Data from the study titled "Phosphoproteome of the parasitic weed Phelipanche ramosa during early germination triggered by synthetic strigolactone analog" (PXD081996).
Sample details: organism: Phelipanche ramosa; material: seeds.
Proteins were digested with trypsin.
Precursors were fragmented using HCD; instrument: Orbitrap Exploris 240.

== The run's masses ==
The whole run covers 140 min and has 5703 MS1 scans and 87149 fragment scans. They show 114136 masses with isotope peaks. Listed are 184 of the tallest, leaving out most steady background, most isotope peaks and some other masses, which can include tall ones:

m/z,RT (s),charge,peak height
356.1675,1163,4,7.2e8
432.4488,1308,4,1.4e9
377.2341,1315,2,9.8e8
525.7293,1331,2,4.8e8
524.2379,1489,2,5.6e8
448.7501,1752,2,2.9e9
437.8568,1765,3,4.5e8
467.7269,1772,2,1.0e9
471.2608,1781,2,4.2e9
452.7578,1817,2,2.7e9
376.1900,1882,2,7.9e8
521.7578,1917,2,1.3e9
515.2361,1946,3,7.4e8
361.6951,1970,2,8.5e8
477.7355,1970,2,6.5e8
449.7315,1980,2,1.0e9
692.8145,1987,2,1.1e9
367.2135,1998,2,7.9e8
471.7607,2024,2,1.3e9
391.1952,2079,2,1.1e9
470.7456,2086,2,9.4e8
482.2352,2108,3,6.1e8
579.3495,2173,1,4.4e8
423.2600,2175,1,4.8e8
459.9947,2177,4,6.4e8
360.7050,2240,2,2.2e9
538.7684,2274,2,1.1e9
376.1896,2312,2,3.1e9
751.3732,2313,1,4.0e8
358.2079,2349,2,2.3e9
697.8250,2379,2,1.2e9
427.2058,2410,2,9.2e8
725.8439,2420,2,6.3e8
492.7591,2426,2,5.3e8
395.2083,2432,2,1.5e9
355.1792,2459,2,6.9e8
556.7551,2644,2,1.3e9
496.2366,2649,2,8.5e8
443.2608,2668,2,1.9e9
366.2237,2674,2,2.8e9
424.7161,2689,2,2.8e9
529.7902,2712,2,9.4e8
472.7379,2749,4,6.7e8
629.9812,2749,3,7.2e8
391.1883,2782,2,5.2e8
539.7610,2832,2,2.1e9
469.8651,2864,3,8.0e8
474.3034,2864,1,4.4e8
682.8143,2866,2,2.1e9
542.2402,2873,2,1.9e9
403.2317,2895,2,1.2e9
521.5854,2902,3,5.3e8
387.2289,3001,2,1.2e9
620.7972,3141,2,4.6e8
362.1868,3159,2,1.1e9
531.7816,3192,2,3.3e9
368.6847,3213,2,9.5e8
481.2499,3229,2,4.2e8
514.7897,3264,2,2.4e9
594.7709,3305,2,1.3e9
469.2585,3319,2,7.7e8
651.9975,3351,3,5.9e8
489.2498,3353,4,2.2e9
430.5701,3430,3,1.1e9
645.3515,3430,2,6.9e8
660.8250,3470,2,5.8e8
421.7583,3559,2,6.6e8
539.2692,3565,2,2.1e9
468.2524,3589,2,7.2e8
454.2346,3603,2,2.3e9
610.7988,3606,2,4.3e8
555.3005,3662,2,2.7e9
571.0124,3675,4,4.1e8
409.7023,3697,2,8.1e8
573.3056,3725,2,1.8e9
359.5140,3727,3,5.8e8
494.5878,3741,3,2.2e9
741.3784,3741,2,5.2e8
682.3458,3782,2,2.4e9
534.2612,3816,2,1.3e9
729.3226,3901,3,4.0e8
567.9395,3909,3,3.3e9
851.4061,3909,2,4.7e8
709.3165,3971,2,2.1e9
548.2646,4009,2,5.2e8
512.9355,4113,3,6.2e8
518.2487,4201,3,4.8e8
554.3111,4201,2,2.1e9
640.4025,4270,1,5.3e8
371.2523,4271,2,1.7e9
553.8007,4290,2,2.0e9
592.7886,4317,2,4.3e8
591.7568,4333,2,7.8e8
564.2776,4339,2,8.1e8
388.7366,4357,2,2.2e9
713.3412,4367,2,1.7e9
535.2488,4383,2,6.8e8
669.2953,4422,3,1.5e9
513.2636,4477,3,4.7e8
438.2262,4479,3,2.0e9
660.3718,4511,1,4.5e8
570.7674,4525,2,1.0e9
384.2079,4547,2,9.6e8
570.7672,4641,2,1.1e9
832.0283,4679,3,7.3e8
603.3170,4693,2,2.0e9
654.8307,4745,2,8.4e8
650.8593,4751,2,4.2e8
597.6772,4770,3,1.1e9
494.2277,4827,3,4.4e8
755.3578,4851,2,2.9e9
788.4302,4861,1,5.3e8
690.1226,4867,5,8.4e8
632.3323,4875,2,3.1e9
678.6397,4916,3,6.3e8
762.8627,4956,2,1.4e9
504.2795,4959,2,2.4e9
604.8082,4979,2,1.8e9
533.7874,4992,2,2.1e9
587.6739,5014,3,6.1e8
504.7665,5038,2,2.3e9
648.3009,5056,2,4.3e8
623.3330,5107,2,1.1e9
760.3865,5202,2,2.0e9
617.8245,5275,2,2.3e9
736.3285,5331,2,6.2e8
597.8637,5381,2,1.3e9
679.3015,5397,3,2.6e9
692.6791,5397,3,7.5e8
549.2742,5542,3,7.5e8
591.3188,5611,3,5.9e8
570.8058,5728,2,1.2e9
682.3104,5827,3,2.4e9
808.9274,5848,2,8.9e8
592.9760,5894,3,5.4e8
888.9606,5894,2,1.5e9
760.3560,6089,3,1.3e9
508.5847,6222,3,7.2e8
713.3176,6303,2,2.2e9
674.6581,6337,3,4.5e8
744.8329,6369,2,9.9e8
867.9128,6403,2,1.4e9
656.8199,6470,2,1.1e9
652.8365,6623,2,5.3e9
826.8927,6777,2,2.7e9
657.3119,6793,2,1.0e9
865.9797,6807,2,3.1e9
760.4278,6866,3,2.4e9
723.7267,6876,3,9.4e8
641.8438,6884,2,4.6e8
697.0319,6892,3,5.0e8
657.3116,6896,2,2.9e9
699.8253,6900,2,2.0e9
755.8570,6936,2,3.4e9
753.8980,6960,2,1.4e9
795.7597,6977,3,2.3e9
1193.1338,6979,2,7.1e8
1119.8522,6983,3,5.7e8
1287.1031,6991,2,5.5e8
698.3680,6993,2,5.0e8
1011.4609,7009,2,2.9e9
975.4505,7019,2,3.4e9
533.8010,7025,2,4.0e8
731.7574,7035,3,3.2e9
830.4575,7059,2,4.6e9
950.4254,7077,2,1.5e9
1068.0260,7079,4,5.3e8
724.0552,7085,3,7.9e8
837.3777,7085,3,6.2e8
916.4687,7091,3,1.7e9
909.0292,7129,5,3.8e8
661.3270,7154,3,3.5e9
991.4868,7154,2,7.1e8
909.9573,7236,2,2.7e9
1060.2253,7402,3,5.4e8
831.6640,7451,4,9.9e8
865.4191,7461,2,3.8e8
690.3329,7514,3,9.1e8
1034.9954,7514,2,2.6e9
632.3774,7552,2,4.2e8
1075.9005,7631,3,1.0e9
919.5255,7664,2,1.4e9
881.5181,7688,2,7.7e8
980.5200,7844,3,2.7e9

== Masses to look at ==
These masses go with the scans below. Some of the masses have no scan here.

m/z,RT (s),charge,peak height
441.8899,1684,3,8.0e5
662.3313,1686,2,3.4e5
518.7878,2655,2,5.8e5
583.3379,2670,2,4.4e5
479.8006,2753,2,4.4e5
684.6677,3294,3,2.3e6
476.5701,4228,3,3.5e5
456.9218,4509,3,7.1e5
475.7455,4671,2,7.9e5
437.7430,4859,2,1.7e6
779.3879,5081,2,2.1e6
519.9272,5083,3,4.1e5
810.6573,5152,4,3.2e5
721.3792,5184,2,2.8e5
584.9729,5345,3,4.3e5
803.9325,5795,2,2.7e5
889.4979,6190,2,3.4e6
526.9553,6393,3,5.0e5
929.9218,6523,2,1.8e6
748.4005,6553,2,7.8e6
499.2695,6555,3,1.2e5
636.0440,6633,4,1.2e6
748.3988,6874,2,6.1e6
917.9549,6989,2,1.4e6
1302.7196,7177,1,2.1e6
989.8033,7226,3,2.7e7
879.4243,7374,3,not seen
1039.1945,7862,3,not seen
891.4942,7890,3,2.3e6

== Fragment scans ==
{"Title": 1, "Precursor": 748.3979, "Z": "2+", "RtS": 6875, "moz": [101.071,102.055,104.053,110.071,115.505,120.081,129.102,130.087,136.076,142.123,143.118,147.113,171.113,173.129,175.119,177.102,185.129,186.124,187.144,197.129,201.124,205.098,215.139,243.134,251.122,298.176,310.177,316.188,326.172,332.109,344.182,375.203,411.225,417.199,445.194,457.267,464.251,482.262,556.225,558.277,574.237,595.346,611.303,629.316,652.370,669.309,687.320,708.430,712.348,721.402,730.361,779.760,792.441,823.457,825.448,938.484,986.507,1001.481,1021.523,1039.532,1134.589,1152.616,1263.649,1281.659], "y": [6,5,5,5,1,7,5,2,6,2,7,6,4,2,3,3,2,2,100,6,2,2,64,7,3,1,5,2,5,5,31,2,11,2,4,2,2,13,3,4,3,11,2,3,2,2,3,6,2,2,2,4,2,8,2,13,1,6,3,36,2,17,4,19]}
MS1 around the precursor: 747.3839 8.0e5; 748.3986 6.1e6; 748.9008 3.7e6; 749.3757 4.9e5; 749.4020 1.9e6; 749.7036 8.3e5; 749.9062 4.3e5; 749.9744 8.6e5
Fragment annotation: 147.11 y1, 310.18 y2, 411.23 y3, 482.26 y4, 595.35 y5, 708.43 y6, 823.46 y7, 938.48 y8, 1039.53 y9, 1152.62 y10, 1281.66 y11, 215.14 b2, 344.18 b3, 457.27 b4, 129.10 y1-18, 130.09 y1-17, 464.25 y4-18, 1021.52 y9-18, 1263.65 y11-18, 197.13 b2-18, 326.17 b3-18, 187.14 a2, 316.19 a3, 185.13 int LA, 243.13 int LE, 332.11 int TN[+0.9840]D, 445.19 int ITN[+0.9840]D, 102.06 Imm-E, 136.08 Imm-Y
Candidates, best first:
#1 TLEITN[+0.9840]DILATYK (99%)

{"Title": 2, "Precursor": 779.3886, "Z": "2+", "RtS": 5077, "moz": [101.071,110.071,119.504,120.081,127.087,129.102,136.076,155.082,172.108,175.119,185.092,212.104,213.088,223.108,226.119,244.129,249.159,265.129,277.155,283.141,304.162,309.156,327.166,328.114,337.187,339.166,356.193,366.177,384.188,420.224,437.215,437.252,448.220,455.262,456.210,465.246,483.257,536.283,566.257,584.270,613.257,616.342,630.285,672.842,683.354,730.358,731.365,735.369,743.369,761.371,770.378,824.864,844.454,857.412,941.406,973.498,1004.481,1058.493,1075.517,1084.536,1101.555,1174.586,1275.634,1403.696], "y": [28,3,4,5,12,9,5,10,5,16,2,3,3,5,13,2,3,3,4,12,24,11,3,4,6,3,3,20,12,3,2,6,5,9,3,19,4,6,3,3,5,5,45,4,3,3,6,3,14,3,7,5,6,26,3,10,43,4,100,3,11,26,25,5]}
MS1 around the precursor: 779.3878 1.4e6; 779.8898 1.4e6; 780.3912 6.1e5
Fragment annotation: 175.12 y1, 304.16 y2, 630.29 y5, 743.37 y6, 857.41 y7, 1004.48 y8, 1075.52 y9, 1174.59 y10, 1275.63 y11, 1403.70 y12, 155.08 b2, 283.14 b3, 384.19 b4, 483.26 b5, 613.26 y5-17, 1058.49 y9-17, 265.13 b3-18, 366.18 b4-18, 465.25 b5-18, 536.28 b6-18, 683.35 b7-18, 127.09 a2, 356.19 a4, 455.26 a5, 770.38 precursor-18(2+), 212.10 int PN, 226.12 int PQ, 309.16 int PQT-18, 327.17 int PQT, 101.07 Imm-Q, 120.08 Imm-F
Candidates, best first:
#1 GPQTVAFNLPNDER (99%)

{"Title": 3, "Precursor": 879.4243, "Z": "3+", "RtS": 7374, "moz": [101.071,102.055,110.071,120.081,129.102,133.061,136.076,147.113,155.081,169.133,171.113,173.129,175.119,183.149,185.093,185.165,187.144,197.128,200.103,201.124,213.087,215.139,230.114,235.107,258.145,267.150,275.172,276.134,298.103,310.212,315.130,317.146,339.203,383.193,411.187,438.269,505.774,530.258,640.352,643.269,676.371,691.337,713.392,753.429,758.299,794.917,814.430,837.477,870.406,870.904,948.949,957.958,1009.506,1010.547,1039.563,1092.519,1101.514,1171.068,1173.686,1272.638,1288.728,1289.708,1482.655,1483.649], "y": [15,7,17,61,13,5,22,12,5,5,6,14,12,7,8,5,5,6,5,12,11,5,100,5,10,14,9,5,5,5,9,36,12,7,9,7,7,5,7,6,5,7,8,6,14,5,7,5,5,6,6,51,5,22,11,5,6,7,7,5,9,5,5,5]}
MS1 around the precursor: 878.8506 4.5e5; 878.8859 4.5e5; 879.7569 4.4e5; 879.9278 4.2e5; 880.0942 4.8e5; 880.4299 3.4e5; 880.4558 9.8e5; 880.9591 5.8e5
Fragment annotation: 147.11 y1, 814.43 y7, 1010.55 y9, 505.77 y9(2+), 1272.64 y11, 957.96 y17(2+), 200.10 b2, 315.13 b3, 129.10 y1-18, 267.15 y2-17, 948.95 y17-18(2+), 298.10 b3-17, 411.19 b4-17, 101.07 a1, 640.35 int PVAMQI, 643.27 int PPDFAD, 110.07 Imm-H, 120.08 Imm-F
Candidates, best first:
#1 QADLFFPPDFADDFPVAMQISHK (90%)

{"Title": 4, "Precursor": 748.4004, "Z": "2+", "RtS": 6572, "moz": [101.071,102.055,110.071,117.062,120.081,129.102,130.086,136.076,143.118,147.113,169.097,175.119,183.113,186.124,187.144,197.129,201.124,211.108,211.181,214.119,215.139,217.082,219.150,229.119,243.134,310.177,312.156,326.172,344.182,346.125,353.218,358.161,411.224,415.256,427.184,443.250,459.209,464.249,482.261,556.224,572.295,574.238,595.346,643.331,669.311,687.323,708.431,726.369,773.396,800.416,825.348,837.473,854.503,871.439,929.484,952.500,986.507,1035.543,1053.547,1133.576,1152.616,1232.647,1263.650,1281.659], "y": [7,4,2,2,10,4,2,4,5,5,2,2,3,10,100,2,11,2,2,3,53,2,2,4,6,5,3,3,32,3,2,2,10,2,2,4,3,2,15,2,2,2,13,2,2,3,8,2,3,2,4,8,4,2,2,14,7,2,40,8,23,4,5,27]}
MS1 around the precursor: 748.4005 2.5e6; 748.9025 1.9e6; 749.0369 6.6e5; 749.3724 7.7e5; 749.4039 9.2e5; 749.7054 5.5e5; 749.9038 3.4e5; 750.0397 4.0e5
Same precursor as scan 1, but 5 min earlier. Shared peaks include scan 1's y1, y2, y3, y4, y5, y6, y10 and y11.
Fragment annotation: 147.11 y1, 310.18 y2, 411.22 y3, 482.26 y4, 595.35 y5, 708.43 y6, 1152.62 y10, 1281.66 y11, 215.14 b2, 344.18 b3, 129.10 y1-18, 130.09 y1-17, 464.25 y4-18, 1263.65 y11-18, 197.13 b2-18, 326.17 b3-18, 187.14 a2, 201.12 int DI-28, 217.08 int TN[+0.9840], 229.12 int DI, 243.13 int LE, 459.21 int EITN[+0.9840], 102.06 Imm-E, 136.08 Imm-Y
Candidates, best first:
#1 TLEITN[+0.9840]DILATYK (95%)

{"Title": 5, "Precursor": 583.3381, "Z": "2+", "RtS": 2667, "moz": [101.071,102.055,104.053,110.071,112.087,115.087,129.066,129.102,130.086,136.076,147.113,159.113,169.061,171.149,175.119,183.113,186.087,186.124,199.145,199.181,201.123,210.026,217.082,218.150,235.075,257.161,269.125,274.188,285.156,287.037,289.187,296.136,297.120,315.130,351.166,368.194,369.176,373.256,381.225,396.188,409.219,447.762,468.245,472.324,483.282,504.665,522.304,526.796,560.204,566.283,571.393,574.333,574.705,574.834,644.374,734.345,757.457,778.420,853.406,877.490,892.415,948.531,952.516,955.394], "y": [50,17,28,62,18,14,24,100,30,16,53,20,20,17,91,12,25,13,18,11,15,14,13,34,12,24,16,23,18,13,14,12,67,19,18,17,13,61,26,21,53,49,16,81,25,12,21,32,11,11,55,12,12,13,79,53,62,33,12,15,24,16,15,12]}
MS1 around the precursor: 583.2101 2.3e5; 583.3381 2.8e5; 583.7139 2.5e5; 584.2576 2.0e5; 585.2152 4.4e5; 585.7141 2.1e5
Fragment annotation: 147.11 y1, 218.15 y2, 289.19 y3, 644.37 y7, 757.46 y8, 447.76 y9(2+), 483.28 y10(2+), 526.80 y11(2+), 201.12 b2, 409.22 b4, 522.30 b5, 778.42 b8, 877.49 b9, 948.53 b10, 129.10 y1-18, 130.09 y1-17, 183.11 b2-18, 381.23 a4, 574.33 precursor-18(2+), 285.16 int ANV, 296.14 int SAH, 110.07 Imm-H, 574.83 precursor-18(2+) isotope
Candidates, best first:
#1 ISAHIAANVAAK (99%)

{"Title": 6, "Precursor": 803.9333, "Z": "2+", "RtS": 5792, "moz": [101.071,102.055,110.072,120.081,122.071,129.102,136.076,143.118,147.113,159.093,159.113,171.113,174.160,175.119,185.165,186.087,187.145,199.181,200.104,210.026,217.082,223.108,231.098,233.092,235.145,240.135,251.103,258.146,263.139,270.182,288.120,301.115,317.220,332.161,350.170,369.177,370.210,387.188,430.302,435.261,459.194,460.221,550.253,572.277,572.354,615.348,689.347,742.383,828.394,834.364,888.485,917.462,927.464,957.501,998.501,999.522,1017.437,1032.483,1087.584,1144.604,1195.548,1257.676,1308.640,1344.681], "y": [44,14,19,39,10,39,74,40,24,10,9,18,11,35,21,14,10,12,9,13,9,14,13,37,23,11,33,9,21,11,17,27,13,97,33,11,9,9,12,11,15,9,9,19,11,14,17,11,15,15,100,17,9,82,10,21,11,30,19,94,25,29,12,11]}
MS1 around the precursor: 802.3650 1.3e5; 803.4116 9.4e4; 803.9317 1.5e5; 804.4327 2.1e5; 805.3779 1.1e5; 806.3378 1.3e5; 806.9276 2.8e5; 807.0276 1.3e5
Fragment annotation: 147.11 y1, 317.22 y3, 430.30 y4, 888.49 y8, 1087.58 y10, 1144.60 y11, 1257.68 y12, 251.10 b2, 350.17 b3, 917.46 b9, 129.10 y1-18, 999.52 y9-17, 233.09 b2-18, 332.16 b3-18, 223.11 a2, 143.12 int IG-28, 171.11 int IG, 200.10 int AQ, 270.18 int VIG, 370.21 int IGAQ, 459.19 int PTME, 572.28 int PTMEI, 101.07 Imm-Q, 102.06 Imm-E, 136.08 Imm-Y
Candidates, best first:
#1 YSVIGAQPTMEIVAK (98%)

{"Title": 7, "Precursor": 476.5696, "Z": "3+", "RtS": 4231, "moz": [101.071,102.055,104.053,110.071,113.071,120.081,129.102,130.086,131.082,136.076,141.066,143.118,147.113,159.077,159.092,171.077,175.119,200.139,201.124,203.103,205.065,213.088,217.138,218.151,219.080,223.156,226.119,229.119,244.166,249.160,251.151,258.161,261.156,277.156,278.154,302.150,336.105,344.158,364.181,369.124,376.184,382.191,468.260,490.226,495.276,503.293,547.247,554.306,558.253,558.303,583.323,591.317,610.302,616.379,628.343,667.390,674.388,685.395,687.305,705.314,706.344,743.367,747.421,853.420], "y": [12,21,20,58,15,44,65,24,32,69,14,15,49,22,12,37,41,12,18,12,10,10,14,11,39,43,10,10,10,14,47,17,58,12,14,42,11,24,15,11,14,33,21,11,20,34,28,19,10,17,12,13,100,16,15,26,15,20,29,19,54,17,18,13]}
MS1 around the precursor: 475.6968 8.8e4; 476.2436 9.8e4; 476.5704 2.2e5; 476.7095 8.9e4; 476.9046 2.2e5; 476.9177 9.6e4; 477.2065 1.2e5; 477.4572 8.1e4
Fragment annotation: 147.11 y1, 261.16 y2, 131.08 y2(2+), 376.18 y3, 490.23 y4, 547.25 y5, 705.31 y7, 251.15 b2, 382.19 b3, 495.28 b4, 610.30 b5, 129.10 y1-18, 130.09 y1-17, 687.31 y7-18, 344.16 y7-18(2+), 364.18 b3-18, 223.16 a2, 104.05 Imm-M, 110.07 Imm-H
Candidates, best first:
#1 HIMIDLGTGNN[+0.9840]NK (90%)
#2 HIMIDLGTGNNN[+0.9840]K (5%)
These differ only in where the modification sits.

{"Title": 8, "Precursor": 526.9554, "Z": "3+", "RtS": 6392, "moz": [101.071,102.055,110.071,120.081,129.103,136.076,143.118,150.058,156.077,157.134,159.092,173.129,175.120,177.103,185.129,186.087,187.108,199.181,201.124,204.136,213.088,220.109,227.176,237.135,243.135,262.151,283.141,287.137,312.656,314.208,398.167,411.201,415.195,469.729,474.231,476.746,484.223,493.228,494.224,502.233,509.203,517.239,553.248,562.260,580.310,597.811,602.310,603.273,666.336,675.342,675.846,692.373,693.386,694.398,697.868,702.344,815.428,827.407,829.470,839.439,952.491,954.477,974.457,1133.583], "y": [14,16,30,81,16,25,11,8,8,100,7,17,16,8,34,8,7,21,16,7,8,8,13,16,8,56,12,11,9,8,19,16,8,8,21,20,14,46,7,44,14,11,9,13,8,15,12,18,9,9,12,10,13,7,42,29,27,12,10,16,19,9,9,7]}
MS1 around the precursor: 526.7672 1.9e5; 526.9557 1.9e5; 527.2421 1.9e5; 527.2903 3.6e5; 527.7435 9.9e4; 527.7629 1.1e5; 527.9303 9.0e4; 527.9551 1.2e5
Fragment annotation: 175.12 y1, 262.15 y2, 474.23 y4, 603.27 y5, 702.34 y6, 815.43 y7, 952.49 y8, 476.75 y8(2+), 597.81 y10(2+), 697.87 y12(2+), 185.13 b2, 157.13 a2, 314.21 int LSI, 102.06 Imm-E, 110.07 Imm-H
Candidates, best first:
#1 ALSILEHLVEPDSR (99%)

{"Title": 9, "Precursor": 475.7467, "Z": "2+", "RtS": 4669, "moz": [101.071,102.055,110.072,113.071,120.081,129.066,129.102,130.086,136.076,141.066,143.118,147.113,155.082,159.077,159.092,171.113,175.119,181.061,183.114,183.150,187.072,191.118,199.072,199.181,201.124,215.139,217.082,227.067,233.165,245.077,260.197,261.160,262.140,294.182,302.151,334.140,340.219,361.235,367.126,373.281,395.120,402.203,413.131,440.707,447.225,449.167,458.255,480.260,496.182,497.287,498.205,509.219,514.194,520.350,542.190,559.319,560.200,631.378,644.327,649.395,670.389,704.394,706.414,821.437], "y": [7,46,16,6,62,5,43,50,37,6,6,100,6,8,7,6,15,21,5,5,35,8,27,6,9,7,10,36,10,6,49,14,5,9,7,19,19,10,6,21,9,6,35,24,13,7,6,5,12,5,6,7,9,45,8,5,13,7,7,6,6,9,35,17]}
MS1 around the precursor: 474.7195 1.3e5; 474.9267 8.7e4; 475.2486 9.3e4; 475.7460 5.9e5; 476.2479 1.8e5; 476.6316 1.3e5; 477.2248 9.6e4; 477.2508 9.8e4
Fragment annotation: 147.11 y1, 260.20 y2, 373.28 y3, 520.35 y4, 649.40 y5, 706.41 y6, 821.44 y7, 245.08 b2, 129.10 y1-18, 130.09 y1-17, 631.38 y5-18, 227.07 b2-18, 413.13 b4-18, 560.20 b5-18, 102.06 a1, 217.08 a2, 159.08 int GE-28, 187.07 int GE, 233.17 int FL-28, 261.16 int FL, 334.14 int GEF, 447.23 int GEFL, 449.17 int DGEF, 120.08 Imm-F
Candidates, best first:
#1 EDGEFLIK (99%)

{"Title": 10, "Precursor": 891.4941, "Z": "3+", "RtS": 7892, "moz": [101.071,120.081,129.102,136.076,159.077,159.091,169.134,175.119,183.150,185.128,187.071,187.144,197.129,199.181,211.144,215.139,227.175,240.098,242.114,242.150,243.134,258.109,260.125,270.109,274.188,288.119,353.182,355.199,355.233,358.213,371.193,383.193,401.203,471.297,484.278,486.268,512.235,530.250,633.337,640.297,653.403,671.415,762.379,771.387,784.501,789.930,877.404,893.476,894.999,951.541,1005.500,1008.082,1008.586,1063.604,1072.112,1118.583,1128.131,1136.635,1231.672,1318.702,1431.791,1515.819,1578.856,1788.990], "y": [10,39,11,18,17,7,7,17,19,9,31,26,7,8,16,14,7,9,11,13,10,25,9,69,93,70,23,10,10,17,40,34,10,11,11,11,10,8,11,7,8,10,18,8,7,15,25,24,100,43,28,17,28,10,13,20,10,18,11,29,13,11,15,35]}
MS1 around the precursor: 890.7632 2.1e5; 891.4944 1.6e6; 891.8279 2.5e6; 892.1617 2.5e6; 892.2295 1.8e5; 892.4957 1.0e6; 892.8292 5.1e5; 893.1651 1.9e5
Fragment annotation: 175.12 y1, 274.19 y2, 486.27 y4, 633.34 y5, 762.38 y6, 877.40 y7, 1005.50 y8, 1118.58 y9, 1231.67 y10, 1318.70 y11, 1431.79 y12, 1578.86 y13, 789.93 y13(2+), 1788.99 y15, 895.00 y15(2+), 951.54 y16(2+), 1008.08 y17(2+), 1072.11 y18(2+), 1136.64 y19(2+), 187.07 b2, 288.12 b3, 401.20 b4, 530.25 b5, 771.39 b7, 1063.60 y18-17(2+), 1128.13 y19-17(2+), 270.11 b3-18, 383.19 b4-18, 512.24 b5-18, 640.30 b6-18, 159.08 a2, 260.13 a3, 183.15 int LP-28, 187.14 int TI-28, 197.13 int TI-18, 199.18 int LL-28, 211.14 int LP, 215.14 int TI, 227.18 int LL, 240.10 int EQ-18, 242.15 int QL, 243.13 int IE, 258.11 int EQ, 353.18 int IEQ-18, 355.23 int QLL, 358.21 int PIF, 371.19 int IEQ, 471.30 int LPIF, 484.28 int IEQL, 671.42 int PIFLSL, 101.07 Imm-Q, 120.08 Imm-F, 1008.59 y17(2+) isotope
Candidates, best first:
#1 DATIEQLLPIFLSLLKDEFPDVR (99%)

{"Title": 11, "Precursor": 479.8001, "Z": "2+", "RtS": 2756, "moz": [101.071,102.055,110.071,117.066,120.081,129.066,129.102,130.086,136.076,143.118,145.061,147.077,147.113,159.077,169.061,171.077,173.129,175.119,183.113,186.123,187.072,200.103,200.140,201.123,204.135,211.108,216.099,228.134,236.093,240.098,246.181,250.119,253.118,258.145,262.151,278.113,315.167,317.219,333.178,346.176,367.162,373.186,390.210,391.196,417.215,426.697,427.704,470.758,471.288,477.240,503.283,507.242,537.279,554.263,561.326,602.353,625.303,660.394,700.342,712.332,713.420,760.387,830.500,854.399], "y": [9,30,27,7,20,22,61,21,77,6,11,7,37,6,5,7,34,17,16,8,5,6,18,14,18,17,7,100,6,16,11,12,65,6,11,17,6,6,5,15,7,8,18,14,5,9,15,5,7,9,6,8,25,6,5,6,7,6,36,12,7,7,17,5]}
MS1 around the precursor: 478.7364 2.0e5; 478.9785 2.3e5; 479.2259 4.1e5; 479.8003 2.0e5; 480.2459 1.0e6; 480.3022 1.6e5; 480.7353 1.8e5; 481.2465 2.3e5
Fragment annotation: 147.11 y1, 246.18 y2, 561.33 y5, 660.39 y6, 830.50 y8, 186.12 b2, 713.42 b7, 129.10 y1-18, 130.09 y1-17, 471.29 precursor-17(2+), 102.06 Imm-E
Candidates, best first:
#1 KGLVSVEVK (90%)

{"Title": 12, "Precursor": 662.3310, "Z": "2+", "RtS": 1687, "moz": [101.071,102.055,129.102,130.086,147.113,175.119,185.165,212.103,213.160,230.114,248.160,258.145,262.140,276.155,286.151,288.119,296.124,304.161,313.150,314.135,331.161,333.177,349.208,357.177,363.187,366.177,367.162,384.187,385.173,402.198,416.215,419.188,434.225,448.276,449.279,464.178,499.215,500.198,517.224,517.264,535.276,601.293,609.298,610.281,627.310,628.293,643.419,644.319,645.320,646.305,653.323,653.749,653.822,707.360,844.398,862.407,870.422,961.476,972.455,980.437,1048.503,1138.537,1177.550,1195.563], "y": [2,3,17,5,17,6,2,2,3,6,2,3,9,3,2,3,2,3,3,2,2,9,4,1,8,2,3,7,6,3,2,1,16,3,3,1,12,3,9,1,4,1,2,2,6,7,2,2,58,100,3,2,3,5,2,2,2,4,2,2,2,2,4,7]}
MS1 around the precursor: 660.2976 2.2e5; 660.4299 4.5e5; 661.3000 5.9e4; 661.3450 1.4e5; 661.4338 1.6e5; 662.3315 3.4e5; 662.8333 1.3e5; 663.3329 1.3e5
Fragment annotation: 147.11 y1, 276.16 y2, 363.19 y3, 707.36 y7, 870.42 y8, 1138.54 y11, 1195.56 y12, 862.41 b9, 961.48 b10, 1048.50 b11, 1177.55 b12, 129.10 y1-18, 130.09 y1-17, 258.15 y2-18, 844.40 b9-18, 653.32 precursor-18(2+), 653.82 precursor-17(2+), 102.06 Imm-E
Candidates, best first:
#1 KGGPNYGSTVSEK (99%)

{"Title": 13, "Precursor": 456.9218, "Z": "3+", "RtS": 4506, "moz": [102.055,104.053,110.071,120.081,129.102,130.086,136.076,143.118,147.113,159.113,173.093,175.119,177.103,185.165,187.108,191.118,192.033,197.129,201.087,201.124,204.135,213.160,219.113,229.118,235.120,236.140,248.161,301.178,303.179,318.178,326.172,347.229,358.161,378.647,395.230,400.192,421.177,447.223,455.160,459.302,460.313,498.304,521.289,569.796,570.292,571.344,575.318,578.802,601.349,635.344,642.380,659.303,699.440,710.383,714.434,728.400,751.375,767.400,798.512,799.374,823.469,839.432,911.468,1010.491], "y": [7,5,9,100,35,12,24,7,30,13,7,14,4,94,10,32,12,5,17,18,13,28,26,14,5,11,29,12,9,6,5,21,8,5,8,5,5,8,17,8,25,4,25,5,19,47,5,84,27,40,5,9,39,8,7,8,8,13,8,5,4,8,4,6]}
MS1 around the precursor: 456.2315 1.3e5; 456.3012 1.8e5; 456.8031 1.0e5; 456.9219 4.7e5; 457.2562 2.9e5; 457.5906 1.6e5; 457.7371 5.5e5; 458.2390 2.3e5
Fragment annotation: -
Candidates, best first: unassigned

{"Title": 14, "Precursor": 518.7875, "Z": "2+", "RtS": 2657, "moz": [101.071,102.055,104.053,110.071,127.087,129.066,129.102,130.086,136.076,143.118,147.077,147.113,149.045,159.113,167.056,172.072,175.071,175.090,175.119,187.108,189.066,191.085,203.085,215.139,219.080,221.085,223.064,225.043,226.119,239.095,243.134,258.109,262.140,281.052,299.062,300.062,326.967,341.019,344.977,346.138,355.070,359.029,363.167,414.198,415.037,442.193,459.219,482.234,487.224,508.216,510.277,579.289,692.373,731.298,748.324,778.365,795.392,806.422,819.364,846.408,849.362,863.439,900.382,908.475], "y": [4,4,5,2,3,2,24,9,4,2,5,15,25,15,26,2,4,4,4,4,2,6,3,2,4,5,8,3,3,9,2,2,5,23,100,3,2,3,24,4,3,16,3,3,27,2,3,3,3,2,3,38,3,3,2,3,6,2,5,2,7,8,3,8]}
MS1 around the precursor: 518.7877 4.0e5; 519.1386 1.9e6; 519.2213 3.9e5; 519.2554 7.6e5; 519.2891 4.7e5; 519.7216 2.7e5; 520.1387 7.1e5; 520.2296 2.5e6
Fragment annotation: 147.11 y1, 262.14 y2, 795.39 y6, 908.48 y7, 129.10 y1-18, 130.09 y1-17, 778.37 y6-17, 510.28 precursor-17(2+), 101.07 Imm-Q, 102.06 Imm-E, 136.08 Imm-Y
Candidates, best first:
#1 KLQEYLDK (90%)

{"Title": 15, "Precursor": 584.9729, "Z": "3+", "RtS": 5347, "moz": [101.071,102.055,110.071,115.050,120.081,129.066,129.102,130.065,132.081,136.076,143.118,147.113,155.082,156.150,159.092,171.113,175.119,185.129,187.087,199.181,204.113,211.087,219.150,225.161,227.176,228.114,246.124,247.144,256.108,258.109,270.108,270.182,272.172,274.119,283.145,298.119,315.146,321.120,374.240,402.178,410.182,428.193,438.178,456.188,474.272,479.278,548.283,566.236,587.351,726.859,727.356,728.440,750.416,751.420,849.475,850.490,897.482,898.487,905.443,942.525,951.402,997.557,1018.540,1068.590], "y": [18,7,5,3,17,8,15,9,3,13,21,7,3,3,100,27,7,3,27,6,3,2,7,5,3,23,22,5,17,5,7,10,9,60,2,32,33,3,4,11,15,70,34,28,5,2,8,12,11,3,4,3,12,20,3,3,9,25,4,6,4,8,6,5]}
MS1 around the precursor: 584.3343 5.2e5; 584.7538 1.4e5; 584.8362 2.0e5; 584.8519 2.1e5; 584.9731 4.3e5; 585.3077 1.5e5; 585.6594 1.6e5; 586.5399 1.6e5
Fragment annotation: 175.12 y1, 272.17 y2, 548.28 y4, 905.44 y8, 1018.54 y9, 129.07 b2, 258.11 b3, 101.07 a2, 102.06 Imm-E, 110.07 Imm-H, 120.08 Imm-F
Candidates, best first:
#1 GAEVGAHILSGNVFEPR (90%)

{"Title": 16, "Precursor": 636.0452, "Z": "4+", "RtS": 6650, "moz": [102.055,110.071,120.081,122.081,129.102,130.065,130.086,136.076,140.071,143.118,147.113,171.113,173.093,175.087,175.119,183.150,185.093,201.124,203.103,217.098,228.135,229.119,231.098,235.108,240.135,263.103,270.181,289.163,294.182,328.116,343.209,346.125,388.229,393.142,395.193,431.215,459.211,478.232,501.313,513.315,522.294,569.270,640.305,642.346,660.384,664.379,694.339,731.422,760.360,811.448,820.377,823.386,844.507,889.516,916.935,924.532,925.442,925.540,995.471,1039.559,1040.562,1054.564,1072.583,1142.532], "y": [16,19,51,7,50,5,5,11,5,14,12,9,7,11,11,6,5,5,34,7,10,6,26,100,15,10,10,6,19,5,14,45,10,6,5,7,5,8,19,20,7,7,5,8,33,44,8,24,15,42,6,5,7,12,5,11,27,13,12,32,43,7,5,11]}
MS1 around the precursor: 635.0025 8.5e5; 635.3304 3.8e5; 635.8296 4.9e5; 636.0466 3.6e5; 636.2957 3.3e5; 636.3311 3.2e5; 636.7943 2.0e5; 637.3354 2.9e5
Fragment annotation: -
Candidates, best first: no peptide assigned

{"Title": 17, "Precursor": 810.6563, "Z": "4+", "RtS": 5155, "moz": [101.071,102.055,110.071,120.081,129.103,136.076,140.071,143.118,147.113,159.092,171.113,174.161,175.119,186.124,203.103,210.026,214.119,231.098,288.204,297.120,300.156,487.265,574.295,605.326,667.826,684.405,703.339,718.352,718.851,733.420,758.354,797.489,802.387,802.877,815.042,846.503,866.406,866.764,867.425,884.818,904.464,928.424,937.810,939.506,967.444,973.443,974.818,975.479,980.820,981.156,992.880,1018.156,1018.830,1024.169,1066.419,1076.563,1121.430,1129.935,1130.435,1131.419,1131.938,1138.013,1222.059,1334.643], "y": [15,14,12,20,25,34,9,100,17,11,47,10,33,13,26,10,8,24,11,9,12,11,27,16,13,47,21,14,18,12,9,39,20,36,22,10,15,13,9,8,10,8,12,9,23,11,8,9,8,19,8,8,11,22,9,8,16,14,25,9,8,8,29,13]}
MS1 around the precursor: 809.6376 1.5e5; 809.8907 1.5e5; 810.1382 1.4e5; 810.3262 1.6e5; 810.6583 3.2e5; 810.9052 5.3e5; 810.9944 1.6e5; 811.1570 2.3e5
Fragment annotation: -
Candidates, best first: unknown

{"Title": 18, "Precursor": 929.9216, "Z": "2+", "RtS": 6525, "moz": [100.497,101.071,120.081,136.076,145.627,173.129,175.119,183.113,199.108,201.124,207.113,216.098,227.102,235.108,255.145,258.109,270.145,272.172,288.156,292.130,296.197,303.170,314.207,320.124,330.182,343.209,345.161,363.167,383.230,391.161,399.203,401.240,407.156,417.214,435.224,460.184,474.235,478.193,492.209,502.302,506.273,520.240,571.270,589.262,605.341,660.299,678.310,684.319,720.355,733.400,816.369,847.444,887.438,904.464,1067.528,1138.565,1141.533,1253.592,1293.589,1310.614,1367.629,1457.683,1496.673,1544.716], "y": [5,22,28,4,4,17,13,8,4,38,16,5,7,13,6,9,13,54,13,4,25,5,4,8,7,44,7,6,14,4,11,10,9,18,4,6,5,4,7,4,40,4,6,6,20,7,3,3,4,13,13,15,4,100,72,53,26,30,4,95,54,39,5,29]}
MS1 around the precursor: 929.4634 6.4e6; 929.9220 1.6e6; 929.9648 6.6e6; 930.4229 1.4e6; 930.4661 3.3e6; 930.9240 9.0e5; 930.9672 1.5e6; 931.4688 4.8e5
Fragment annotation: -
Candidates, best first: no peptide assigned

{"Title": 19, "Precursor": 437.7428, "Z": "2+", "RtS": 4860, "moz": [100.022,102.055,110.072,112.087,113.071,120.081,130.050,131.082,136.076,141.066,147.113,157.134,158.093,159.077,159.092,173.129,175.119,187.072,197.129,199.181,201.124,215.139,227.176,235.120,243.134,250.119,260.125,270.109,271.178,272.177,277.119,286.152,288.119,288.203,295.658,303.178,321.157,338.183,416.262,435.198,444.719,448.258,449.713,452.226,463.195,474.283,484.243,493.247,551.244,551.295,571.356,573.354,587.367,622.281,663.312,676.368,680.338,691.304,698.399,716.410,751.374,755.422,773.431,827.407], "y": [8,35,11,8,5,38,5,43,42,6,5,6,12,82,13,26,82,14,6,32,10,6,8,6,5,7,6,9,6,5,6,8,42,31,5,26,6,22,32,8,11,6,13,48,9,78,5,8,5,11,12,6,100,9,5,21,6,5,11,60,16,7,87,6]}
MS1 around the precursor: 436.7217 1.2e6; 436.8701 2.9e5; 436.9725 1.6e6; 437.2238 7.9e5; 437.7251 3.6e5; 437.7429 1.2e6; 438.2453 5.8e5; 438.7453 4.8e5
Fragment annotation: 175.12 y1, 288.20 y2, 474.28 y3, 587.37 y4, 716.41 y5, 773.43 y6, 159.08 b2, 288.12 b3, 158.09 y1-17, 271.18 y2-17, 698.40 y5-18, 755.42 y6-18, 141.07 b2-18, 270.11 b3-18, 131.08 a2, 260.13 a3, 187.07 int GE, 215.14 int EL-28, 243.13 int EL, 102.06 Imm-E, 112.09 Imm-R-17, 159.09 Imm-W
Candidates, best first:
#1 TGELWLR (95%)

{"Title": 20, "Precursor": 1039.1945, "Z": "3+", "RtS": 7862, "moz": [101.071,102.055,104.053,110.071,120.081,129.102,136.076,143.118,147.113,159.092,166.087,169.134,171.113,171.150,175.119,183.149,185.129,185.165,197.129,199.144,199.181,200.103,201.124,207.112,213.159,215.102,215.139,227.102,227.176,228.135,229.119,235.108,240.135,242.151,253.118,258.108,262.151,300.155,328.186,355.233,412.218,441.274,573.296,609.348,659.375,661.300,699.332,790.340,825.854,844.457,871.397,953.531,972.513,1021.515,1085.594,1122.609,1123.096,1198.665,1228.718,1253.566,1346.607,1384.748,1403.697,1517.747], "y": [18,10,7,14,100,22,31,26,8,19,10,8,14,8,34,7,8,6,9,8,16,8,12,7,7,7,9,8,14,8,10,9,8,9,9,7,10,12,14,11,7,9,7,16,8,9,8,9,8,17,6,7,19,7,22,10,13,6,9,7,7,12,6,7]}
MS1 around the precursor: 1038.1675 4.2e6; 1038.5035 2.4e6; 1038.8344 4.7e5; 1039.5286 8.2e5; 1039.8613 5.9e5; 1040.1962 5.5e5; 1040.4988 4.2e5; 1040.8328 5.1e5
Fragment annotation: 175.12 y1, 659.38 y5, 844.46 y7, 972.51 y8, 1085.59 y9, 1384.75 y12, 1123.10 y21(2+), 200.10 b2, 699.33 b6, 258.11 int AGE, 300.16 int EIG, 355.23 int LLQ, 101.07 Imm-Q, 102.06 Imm-E, 120.08 Imm-F
Candidates, best first:
#1 AQQEEIGDGANLTVSFAGELLQNAEELIR (90%)

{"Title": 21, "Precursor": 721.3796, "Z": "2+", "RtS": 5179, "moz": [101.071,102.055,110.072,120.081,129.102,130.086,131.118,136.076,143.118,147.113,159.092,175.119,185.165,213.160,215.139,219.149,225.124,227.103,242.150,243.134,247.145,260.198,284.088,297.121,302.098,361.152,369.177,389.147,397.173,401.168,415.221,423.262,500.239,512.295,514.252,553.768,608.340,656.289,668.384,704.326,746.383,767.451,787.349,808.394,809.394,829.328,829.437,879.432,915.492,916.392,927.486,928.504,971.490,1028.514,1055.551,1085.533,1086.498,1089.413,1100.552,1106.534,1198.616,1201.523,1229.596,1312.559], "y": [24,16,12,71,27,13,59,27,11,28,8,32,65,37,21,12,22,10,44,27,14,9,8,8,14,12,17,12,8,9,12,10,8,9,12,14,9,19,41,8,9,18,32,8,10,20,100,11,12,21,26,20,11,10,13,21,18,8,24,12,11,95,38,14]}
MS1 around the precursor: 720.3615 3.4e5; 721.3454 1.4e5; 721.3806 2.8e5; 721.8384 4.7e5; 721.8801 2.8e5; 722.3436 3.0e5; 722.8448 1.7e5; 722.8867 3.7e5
Fragment annotation: 175.12 y1, 829.44 y7, 415.22 y7(2+), 928.50 y8, 1100.55 y10, 1229.60 y11, 213.16 b2, 514.25 b5, 185.17 a2, 302.10 int Q[+0.9840]GD, 369.18 int GDVP, 401.17 int VQ[+0.9840]GD, 101.07 Imm-Q
Candidates, best first:
#1 IVQ[+0.9840]GDVPQALMNR (70%)
#2 something unlisted (30%)

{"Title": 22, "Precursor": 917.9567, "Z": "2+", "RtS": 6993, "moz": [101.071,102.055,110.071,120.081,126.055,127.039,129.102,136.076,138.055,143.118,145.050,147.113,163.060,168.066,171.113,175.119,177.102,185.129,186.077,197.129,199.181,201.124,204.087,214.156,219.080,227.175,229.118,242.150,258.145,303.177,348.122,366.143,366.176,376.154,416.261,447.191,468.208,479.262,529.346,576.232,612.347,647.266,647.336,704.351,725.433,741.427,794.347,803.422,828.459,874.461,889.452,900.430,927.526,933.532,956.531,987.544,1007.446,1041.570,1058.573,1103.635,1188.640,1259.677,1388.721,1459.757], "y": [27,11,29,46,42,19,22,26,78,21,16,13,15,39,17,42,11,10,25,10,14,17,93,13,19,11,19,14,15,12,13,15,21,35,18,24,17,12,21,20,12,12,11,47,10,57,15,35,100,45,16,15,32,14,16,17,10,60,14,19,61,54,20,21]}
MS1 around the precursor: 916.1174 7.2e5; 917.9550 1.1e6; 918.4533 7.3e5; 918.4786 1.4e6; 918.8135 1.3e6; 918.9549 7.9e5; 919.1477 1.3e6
Fragment annotation: -
Candidates, best first: no reliable match

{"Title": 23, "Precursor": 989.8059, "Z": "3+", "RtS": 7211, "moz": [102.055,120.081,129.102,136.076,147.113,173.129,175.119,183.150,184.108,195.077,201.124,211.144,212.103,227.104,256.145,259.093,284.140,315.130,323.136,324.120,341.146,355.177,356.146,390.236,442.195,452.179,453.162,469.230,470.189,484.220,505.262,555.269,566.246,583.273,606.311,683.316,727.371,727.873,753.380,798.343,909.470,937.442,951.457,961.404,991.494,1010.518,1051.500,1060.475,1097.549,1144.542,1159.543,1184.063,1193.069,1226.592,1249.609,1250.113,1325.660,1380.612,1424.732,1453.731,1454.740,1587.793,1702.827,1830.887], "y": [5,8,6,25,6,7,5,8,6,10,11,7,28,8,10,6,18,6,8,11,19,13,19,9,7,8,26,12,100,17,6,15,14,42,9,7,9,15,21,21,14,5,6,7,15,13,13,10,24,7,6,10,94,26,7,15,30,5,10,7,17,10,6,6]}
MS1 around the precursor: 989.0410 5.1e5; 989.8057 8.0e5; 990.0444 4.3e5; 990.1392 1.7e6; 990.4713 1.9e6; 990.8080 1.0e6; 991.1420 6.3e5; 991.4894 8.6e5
Fragment annotation: -
Candidates, best first: no peptide assigned

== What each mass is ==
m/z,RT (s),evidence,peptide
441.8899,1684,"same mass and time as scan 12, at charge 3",KGGPNYGSTVSEK
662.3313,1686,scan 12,KGGPNYGSTVSEK
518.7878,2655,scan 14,KLQEYLDK
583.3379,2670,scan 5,ISAHIAANVAAK
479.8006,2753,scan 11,KGLVSVEVK
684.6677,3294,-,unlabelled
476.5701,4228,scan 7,HIMIDLGTGNN[+0.9840]NK (site uncertain)
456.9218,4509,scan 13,unlabelled
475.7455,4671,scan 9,EDGEFLIK
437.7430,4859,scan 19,TGELWLR
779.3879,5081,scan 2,GPQTVAFNLPNDER
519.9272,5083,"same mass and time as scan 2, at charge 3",GPQTVAFNLPNDER
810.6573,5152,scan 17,unlabelled
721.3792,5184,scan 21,IVQ[+0.9840]GDVPQALMNR (uncertain)
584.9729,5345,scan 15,GAEVGAHILSGNVFEPR
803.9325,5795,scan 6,YSVIGAQPTMEIVAK
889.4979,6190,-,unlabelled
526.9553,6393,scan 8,ALSILEHLVEPDSR
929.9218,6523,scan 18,unlabelled
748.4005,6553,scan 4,TLEITN[+0.9840]DILATYK
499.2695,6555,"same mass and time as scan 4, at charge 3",TLEITN[+0.9840]DILATYK
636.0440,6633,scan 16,unlabelled
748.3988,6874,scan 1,TLEITN[+0.9840]DILATYK
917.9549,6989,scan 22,unlabelled
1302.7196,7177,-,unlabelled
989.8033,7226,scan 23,unlabelled
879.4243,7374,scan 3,QADLFFPPDFADDFPVAMQISHK
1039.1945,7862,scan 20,AQQEEIGDGANLTVSFAGELLQNAEELIR
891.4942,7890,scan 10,DATIEQLLPIFLSLLKDEFPDVR